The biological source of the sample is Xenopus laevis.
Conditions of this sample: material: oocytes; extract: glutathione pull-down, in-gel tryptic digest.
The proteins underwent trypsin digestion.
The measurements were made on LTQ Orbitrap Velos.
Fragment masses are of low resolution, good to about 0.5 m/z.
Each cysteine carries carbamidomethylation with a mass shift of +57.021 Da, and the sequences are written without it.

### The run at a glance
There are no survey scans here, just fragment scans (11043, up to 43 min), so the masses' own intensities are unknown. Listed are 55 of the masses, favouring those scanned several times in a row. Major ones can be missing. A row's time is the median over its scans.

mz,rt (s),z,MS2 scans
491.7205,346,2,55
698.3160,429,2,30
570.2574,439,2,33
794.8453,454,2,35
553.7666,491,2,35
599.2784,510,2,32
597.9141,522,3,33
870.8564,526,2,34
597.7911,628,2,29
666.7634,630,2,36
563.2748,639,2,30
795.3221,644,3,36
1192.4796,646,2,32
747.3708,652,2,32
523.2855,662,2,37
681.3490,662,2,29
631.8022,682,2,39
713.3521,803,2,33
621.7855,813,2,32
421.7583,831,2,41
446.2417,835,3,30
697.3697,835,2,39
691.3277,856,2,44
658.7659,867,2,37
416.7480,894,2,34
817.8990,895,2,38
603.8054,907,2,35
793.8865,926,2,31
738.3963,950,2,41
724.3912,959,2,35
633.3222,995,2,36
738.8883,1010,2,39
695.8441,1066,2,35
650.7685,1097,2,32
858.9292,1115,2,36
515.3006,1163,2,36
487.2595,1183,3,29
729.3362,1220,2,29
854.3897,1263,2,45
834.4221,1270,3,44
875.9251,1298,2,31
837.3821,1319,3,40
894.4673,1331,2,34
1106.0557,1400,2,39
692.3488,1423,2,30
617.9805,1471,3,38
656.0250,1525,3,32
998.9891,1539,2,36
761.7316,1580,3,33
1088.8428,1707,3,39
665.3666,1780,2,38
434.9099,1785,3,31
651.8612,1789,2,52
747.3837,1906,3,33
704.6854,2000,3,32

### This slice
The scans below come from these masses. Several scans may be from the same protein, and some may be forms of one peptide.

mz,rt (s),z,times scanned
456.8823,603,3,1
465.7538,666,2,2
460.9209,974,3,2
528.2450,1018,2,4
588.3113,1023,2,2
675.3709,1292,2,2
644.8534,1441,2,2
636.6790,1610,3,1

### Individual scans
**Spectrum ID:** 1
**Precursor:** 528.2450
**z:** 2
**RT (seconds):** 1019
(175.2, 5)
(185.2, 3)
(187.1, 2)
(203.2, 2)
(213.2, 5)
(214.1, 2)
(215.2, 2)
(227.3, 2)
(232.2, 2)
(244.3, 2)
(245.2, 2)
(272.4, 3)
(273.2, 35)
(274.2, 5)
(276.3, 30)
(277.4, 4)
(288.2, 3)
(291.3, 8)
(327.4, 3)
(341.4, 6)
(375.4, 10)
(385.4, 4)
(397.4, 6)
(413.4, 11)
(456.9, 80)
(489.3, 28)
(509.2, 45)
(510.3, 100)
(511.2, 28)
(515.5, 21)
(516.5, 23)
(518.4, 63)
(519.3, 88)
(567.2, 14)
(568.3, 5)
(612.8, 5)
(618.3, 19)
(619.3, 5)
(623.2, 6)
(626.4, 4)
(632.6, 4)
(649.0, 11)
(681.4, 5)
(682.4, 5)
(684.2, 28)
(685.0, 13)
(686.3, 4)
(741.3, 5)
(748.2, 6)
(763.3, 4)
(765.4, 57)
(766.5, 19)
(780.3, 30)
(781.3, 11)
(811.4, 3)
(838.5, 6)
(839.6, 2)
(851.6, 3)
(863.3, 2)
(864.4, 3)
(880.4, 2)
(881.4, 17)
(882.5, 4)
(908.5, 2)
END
Fragment annotation:
mz,ion
175.2,y1
518.4,b4
881.4,b7
864.4,b7-NH3
276.3,y2 or b2
780.3,b6 or y6
519.3,parent-H2O²⁺
882.5,b7 13C
Assignment: M[Oxidation]QIEDFTR, probability 60%
Protein: Apolipoprotein A-V (apoa5.L, A8E611), if the peptide is right

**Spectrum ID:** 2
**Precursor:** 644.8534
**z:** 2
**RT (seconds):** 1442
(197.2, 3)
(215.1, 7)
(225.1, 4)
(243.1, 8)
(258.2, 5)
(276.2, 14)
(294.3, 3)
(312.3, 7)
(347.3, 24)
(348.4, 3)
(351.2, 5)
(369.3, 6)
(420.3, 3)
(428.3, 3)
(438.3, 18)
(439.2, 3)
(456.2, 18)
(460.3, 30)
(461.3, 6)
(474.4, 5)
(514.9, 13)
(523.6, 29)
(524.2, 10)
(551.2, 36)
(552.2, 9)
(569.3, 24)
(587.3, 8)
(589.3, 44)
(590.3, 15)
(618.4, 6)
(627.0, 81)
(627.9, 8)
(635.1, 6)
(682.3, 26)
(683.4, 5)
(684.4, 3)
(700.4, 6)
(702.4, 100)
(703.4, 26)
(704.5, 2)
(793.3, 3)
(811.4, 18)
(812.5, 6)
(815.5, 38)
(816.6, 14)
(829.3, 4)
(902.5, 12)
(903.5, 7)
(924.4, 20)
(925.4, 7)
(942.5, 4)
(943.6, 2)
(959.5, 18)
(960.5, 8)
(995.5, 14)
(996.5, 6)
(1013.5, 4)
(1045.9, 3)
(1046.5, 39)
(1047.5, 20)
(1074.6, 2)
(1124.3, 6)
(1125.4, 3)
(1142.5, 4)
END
Fragment annotation:
mz,ion
276.2,y2
347.3,y3
460.3,y4
589.3,y5
702.4,y6
815.5,y7
902.5,y8
959.5,y9
1046.5,y10
243.1,b2
587.3,b6
700.4,b7
829.3,b8
1013.5,b10
258.2,y2-H2O
514.9,y10-H2O²⁺
225.1,b2-H2O
312.3,b3-H2O
369.3,b4-H2O
456.2,b5-H2O
569.3,b6-H2O
682.3,b7-H2O
811.4,b8-H2O
995.5,b10-H2O
215.1,a2
461.3,y4 13C
590.3,y5 13C
683.4,b7-H2O 13C
703.4,y6 13C
812.5,b8-H2O 13C
816.6,y7 13C
903.5,y8 13C
960.5,y9 13C
996.5,b10-H2O 13C
1047.5,y10 13C
Assignment: ELSGSILELAEK, probability 99%
Protein: Uncharacterized protein (XELAEV_18010842mg, A0A974DXI1)

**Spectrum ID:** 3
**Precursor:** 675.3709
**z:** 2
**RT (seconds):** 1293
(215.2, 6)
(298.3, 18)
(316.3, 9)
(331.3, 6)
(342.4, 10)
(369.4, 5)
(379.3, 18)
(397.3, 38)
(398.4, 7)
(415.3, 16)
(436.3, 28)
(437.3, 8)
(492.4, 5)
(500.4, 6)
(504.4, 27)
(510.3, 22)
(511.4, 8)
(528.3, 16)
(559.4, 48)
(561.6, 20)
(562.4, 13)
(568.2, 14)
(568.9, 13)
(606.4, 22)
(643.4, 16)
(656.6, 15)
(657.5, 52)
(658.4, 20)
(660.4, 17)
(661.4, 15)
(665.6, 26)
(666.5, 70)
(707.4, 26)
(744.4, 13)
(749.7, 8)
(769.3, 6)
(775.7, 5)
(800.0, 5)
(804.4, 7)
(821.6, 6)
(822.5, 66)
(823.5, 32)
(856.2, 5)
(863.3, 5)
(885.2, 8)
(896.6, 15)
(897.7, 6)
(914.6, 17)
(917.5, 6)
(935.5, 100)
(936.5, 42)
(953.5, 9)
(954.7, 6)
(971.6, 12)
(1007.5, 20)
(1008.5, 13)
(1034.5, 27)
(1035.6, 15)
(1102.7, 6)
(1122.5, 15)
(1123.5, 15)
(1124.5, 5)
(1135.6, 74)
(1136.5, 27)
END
Fragment annotation:
mz,ion
379.3,y3
436.3,y4
606.4,y6
707.4,y7
822.5,y8
935.5,y9
1034.5,y10
1135.6,y11
215.2,b2
316.3,b3
415.3,b4
528.3,b5
643.4,b6
744.4,b7
914.6,b9
971.6,b10
1102.7,b11
804.4,y8-H2O
917.5,y9-H2O
559.4,y11-H2O²⁺
298.3,b3-H2O
397.3,b4-H2O
510.3,b5-H2O
896.6,b9-H2O
953.5,b10-H2O
500.4,a5
666.5,parent-H2O²⁺
398.4,b4-H2O 13C
437.3,y4 13C
511.4,b5-H2O 13C
823.5,y8 13C
897.7,b9-H2O 13C
936.5,y9 13C
1035.6,y10 13C
1136.5,y11 13C
Assignment: TLTVIDTGIGMTK, probability 99%
Protein: a variant or close relative of Heat shock cognate protein HSP 90-beta (hsp90ab1, Q6AZV1)

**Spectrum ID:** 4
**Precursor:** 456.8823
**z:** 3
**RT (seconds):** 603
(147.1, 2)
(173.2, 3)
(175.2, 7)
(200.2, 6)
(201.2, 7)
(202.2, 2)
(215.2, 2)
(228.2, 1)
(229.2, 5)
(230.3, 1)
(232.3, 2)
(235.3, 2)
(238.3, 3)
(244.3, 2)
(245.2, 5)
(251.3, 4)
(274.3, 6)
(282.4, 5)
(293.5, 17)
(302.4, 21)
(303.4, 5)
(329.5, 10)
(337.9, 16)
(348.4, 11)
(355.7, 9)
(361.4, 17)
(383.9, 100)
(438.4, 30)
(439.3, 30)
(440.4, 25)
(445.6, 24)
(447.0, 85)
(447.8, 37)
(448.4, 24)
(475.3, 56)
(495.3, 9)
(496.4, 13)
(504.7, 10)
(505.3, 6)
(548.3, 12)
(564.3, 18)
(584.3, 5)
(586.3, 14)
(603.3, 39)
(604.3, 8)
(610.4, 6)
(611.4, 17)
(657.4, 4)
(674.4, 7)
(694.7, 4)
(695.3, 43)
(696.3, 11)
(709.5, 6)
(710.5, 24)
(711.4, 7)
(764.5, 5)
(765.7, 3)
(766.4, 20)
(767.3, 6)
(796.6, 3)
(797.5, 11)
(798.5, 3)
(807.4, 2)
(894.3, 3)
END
Fragment annotation:
mz,ion
147.1,y1
695.3,y5
348.4,y5²⁺
766.4,y6
383.9,y6²⁺
504.7,y8²⁺
603.3,b5
302.4,b5²⁺
674.4,b6
337.9,b6²⁺
564.3,y4-H2O
604.3,b5 13C
696.3,y5 13C
767.3,y6 13C
Assignment: [Acetyl]-M[Oxidation]TAQLALCM[Oxidation]QK, probability 95%
Protein: Uncharacterized protein (XELAEV_18035524mg, A0A974HC65)

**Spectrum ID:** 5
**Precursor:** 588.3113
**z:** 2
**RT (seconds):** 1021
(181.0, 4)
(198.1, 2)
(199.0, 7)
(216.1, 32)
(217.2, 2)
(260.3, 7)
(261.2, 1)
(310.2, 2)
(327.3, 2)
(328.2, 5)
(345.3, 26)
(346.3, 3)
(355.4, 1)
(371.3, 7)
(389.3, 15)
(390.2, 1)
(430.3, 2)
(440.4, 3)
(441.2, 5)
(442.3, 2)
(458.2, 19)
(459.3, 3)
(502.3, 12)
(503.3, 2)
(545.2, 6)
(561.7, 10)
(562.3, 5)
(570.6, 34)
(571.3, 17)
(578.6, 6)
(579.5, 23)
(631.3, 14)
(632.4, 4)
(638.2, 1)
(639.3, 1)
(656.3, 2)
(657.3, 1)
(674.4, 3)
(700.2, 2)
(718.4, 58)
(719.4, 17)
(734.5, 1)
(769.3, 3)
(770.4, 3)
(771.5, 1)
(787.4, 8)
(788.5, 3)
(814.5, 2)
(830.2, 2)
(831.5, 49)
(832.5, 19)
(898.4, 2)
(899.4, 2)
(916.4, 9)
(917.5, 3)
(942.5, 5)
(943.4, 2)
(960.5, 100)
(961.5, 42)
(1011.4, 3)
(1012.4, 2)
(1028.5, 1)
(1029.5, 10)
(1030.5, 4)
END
Fragment annotation:
mz,ion
260.3,y2
389.3,y3
502.3,y4
631.3,y5
718.4,y6
831.5,y7
960.5,y8
216.1,b2
345.3,b3
458.2,b4
545.2,b5
674.4,b6
787.4,b7
916.4,b8
1029.5,b9
371.3,y3-H2O
814.5,y7-NH3
942.5,y8-H2O
198.1,b2-H2O
199.0,b2-NH3
328.2,b3-NH3
441.2,b4-NH3
656.3,b6-H2O
769.3,b7-H2O
898.4,b8-H2O
579.5,parent-H2O²⁺
390.2,y3 13C
442.3,b4-NH3 13C
459.3,b4 13C
503.3,y4 13C
632.4,y5 13C
719.4,y6 13C
788.5,b7 13C
832.5,y7 13C
917.5,b8 13C
961.5,y8 13C
1030.5,b9 13C
Assignment: SQELSEIEIK, probability 99%
Protein: Major vault protein (mvp.S, A0A8J1LWL1)

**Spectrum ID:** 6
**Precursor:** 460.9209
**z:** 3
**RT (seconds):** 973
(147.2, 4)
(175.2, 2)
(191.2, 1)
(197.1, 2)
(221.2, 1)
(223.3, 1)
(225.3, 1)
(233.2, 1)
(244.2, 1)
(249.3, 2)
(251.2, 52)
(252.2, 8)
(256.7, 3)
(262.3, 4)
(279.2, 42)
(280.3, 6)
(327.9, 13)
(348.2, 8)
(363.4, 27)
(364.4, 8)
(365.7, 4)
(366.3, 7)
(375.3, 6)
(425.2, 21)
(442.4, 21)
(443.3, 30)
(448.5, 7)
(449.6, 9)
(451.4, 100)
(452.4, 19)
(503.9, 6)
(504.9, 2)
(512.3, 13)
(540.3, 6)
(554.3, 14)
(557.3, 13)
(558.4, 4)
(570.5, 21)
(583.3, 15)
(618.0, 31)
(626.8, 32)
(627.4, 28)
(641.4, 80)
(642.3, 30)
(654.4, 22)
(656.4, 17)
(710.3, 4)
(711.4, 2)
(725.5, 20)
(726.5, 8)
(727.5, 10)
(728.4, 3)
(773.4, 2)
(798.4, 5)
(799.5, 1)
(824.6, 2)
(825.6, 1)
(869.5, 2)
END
Fragment annotation:
mz,ion
147.2,y1
262.3,y2
375.3,y3
512.3,y4
256.7,y4²⁺
583.3,y5
654.4,y6
327.9,y6²⁺
725.5,y7
363.4,y7²⁺
824.6,y8
448.5,y9²⁺
570.5,y11²⁺
626.8,y12²⁺
557.3,b5
279.2,b5²⁺
656.4,b6
727.5,b7
798.4,b8
869.5,b9
618.0,b12²⁺
540.3,b5-NH3
558.4,b5 13C
726.5,y7 13C
728.4,b7 13C
799.5,b8 13C
825.6,y8 13C
Assignment: KLDEAVAAAHLDK, probability 99%
Protein: Adenosylhomocysteinase A (ahcy-a, P51893) (or a close relative)

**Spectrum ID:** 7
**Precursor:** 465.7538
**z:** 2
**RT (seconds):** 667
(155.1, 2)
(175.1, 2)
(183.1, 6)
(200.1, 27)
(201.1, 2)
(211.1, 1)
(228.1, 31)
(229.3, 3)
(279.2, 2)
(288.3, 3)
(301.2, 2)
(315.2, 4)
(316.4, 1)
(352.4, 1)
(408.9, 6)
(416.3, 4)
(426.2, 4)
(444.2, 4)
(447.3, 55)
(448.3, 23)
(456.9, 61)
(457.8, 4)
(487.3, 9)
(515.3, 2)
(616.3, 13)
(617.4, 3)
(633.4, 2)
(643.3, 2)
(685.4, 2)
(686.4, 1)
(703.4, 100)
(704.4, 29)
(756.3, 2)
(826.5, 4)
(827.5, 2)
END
Fragment annotation:
mz,ion
175.1,y1
288.3,y2
416.3,y3
703.4,y6
408.9,y7²⁺
228.1,b2
515.3,b5
643.3,b6
756.3,b7
685.4,y6-H2O
200.1,a2
487.3,a5
456.9,parent-H2O²⁺
704.4,y6 13C
Assignment: NLGTEQIR, probability 99%
Protein: Caspase-8 (casp10.S, Q9IB62)

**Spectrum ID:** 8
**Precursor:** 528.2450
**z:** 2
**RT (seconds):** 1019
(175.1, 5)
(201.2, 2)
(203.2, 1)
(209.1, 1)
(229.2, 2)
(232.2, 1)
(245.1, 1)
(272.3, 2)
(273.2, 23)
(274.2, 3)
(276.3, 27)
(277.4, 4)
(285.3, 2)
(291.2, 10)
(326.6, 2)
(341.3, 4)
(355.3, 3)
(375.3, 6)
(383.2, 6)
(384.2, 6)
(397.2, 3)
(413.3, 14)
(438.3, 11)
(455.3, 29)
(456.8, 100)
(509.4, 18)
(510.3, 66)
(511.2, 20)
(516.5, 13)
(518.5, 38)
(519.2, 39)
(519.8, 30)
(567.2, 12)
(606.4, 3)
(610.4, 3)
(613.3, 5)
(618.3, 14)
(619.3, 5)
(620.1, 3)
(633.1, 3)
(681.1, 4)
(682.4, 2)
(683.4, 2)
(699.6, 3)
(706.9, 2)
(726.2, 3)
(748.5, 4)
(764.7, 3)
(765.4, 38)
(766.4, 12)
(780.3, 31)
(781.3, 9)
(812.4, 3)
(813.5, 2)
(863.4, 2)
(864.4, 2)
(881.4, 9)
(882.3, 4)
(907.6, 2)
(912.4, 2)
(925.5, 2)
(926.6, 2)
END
Fragment annotation:
mz,ion
175.1,y1
633.1,b5
881.4,b7
863.4,b7-H2O
276.3,y2 or b2
780.3,y6 or b6
519.2,parent-H2O²⁺
882.3,b7 13C
Assignment: M[Oxidation]QIEDFTR, probability 55%
Protein: Apolipoprotein A-V (apoa5.L, A8E611), if the peptide is right

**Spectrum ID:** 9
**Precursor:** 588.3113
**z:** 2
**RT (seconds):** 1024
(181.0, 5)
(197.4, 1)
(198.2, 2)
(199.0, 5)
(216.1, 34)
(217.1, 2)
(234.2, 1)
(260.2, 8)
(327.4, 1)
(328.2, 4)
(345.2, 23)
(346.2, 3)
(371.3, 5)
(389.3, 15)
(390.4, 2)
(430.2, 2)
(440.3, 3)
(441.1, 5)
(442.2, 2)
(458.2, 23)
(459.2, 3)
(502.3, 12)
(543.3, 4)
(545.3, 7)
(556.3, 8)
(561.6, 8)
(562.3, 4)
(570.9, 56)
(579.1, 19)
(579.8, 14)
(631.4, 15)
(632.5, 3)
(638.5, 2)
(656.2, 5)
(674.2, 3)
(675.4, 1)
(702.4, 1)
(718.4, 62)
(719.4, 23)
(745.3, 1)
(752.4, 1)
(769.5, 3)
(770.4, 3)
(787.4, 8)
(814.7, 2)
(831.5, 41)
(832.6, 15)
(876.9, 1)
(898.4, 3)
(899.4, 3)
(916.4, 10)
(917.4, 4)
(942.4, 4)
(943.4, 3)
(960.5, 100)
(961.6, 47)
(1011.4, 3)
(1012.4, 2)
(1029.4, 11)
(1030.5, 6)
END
The same precursor as scan 5 and at about the same time. Recurring here: that scan's b9, y2, y3, y4, y5, y6, y7 and y8.
Fragment annotation:
mz,ion
260.2,y2
389.3,y3
502.3,y4
631.4,y5
718.4,y6
831.5,y7
960.5,y8
216.1,b2
345.2,b3
458.2,b4
545.3,b5
674.2,b6
787.4,b7
916.4,b8
1029.4,b9
371.3,y3-H2O
198.2,b2-H2O
199.0,b2-NH3
328.2,b3-NH3
440.3,b4-H2O
441.1,b4-NH3
656.2,b6-H2O
769.5,b7-H2O
770.4,b7-NH3
898.4,b8-H2O
1011.4,b9-H2O
430.2,a4
579.1,parent-H2O²⁺
390.4,y3 13C
459.2,b4 13C
632.5,y5 13C
675.4,b6 13C
719.4,y6 13C
832.6,y7 13C
917.4,b8 13C
961.6,y8 13C
1030.5,b9 13C
Assignment: SQELSEIEIK, probability 99%
Protein: Major vault protein (mvp.S, A0A8J1LWL1)

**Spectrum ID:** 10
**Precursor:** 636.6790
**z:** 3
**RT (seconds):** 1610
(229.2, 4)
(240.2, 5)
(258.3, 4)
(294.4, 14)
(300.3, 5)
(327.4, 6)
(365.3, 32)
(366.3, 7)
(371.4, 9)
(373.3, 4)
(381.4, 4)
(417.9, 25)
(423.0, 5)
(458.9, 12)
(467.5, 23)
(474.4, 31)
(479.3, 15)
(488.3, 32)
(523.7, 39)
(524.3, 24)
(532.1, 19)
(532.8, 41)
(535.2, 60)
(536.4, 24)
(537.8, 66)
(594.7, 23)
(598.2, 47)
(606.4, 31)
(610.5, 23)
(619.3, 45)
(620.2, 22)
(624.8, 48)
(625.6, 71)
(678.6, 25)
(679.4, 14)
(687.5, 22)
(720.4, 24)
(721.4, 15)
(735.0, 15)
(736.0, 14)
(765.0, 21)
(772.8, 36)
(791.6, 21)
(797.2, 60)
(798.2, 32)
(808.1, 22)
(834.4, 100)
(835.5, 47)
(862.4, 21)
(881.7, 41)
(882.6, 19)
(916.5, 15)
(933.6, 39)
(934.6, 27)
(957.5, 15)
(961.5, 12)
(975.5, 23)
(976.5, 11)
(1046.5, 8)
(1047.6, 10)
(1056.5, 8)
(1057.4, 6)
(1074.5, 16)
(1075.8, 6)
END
Fragment annotation:
mz,ion
294.4,y2
365.3,y3
606.4,y6
720.4,y7
834.4,y8
417.9,y8²⁺
933.6,y9
467.5,y9²⁺
1046.5,y10
523.7,y10²⁺
258.3,b2
862.4,b8
975.5,b9
488.3,b9²⁺
1074.5,b10
537.8,b10²⁺
594.7,b11²⁺
772.8,b15²⁺
808.1,b16²⁺
881.7,b17²⁺
916.5,y9-NH3
957.5,b9-H2O
479.3,b9-H2O²⁺
535.2,y5 or b5
678.6,b13-H2O²⁺ or y13-H2O²⁺
687.5,b13²⁺ or y13²⁺
366.3,y3 13C
835.5,y8 13C
934.6,y9 13C
976.5,b9 13C
Assignment: EKYGGIDVLVNNAGIAFK, probability 99%
Protein: a variant or close relative of carbonyl reductase (NADPH) (cbr1.L, A0A1L8HCF0)

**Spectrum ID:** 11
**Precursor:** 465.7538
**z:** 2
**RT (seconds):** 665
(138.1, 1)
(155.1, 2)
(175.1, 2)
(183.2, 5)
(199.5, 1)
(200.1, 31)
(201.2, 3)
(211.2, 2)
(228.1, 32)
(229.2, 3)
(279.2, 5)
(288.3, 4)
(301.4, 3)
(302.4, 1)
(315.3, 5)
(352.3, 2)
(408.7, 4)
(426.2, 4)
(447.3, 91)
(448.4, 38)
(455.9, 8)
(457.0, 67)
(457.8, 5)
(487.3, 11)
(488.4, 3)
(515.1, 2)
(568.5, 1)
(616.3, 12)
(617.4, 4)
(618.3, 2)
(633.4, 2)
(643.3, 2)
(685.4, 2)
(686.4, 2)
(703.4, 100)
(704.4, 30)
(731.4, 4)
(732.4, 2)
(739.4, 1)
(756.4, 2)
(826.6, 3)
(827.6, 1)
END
The same precursor as scan 7 and at about the same time. Recurring here: that scan's b2, b6, b7, y1, y2, y6 and y7²⁺.
Fragment annotation:
mz,ion
175.1,y1
288.3,y2
703.4,y6
352.3,y6²⁺
408.7,y7²⁺
228.1,b2
643.3,b6
756.4,b7
685.4,y6-H2O
200.1,a2
487.3,a5
457.0,parent-H2O²⁺
704.4,y6 13C
Assignment: NLGTEQIR, probability 95%
Protein: Caspase-8 (casp10.S, Q9IB62)

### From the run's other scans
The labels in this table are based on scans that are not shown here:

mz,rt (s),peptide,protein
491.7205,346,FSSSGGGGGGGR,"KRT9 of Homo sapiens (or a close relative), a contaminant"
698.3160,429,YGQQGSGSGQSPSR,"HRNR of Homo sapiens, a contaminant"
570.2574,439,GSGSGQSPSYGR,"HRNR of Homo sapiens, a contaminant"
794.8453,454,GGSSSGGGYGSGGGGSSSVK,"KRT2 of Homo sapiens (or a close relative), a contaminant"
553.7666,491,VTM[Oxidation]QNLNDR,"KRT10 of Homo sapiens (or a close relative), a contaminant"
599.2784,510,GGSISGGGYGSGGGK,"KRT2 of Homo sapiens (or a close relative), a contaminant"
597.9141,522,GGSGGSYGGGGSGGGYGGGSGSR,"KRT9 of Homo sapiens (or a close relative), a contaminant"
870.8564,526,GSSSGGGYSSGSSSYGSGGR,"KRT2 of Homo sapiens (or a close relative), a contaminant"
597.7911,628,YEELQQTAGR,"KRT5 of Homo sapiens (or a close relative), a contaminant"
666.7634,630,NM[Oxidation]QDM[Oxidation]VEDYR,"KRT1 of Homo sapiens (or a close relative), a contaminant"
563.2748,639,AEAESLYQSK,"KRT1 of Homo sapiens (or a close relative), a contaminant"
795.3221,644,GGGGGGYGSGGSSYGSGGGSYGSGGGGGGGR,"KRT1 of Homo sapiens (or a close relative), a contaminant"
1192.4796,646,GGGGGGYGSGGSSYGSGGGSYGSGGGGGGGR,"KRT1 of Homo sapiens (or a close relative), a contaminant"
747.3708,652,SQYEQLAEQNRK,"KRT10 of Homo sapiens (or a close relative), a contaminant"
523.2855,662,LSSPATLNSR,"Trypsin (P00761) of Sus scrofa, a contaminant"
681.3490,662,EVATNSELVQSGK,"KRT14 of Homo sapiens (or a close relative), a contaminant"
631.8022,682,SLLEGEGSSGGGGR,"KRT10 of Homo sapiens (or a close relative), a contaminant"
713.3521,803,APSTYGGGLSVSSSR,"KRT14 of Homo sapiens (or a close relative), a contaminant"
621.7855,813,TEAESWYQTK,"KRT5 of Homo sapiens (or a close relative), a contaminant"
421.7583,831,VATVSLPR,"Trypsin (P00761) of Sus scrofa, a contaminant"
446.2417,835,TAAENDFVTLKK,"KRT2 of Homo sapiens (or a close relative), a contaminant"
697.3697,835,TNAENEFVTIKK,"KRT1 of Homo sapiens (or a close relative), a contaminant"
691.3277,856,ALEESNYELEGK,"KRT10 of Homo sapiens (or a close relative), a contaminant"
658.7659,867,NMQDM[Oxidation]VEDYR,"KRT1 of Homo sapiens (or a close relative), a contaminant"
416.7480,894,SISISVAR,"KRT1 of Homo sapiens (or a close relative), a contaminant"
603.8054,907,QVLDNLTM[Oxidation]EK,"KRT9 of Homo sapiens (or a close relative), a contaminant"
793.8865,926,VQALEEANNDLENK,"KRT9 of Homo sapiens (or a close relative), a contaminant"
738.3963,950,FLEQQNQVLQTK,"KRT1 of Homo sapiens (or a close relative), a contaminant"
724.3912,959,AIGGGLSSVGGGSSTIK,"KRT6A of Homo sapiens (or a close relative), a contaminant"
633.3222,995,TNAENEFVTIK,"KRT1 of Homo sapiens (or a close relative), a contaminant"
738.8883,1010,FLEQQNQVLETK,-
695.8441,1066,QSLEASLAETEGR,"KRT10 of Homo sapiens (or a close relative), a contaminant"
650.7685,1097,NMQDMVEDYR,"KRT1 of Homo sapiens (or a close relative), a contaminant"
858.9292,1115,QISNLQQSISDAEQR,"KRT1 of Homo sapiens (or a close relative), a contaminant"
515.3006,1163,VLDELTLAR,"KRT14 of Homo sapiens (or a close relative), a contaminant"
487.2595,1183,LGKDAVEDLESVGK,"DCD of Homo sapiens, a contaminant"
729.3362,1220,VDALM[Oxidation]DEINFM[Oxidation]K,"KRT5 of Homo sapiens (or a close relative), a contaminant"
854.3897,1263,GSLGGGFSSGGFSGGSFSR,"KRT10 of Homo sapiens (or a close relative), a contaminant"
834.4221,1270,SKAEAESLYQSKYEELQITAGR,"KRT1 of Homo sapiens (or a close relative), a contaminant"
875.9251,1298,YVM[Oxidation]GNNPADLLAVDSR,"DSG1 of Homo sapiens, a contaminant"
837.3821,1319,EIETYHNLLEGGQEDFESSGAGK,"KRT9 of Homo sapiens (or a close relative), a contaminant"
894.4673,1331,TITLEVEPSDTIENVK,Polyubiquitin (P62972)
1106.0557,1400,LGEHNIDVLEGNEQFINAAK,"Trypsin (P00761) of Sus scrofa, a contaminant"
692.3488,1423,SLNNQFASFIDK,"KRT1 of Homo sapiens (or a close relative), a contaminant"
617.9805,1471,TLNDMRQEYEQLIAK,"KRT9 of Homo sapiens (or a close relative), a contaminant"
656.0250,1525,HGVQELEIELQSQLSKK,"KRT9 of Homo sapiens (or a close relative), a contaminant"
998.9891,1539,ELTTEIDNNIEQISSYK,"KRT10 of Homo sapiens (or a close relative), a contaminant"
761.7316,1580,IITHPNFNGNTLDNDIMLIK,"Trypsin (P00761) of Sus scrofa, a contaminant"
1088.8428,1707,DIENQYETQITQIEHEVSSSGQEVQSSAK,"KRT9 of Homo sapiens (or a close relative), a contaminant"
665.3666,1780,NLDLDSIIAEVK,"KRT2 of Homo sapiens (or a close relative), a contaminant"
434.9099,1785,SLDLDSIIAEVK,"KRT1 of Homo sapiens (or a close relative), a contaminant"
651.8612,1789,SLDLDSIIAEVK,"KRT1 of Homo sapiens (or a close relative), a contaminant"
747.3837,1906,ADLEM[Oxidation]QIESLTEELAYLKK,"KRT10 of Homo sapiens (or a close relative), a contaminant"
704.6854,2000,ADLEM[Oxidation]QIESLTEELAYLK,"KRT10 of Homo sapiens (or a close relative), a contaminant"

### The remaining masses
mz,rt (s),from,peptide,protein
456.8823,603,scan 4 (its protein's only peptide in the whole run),[Acetyl]-M[Oxidation]TAQLALCM[Oxidation]QK,Uncharacterized protein (A0A974HC65) (rests on one peptide)
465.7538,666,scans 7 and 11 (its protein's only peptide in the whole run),NLGTEQIR,casp10.S (rests on one peptide)
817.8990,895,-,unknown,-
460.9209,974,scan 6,KLDEAVAAAHLDK,ahcy-a (or a close relative)
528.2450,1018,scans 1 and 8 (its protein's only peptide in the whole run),M[Oxidation]QIEDFTR (uncertain),"apoa5.L, if the peptide is right (rests on one peptide)"
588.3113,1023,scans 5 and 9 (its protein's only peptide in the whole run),SQELSEIEIK,mvp.S (rests on one peptide)
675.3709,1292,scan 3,TLTVIDTGIGMTK,a variant or close relative of hsp90ab1
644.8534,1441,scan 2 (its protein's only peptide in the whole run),ELSGSILELAEK,Uncharacterized protein (A0A974DXI1) (rests on one peptide)
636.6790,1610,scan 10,EKYGGIDVLVNNAGIAFK,a variant or close relative of cbr1.L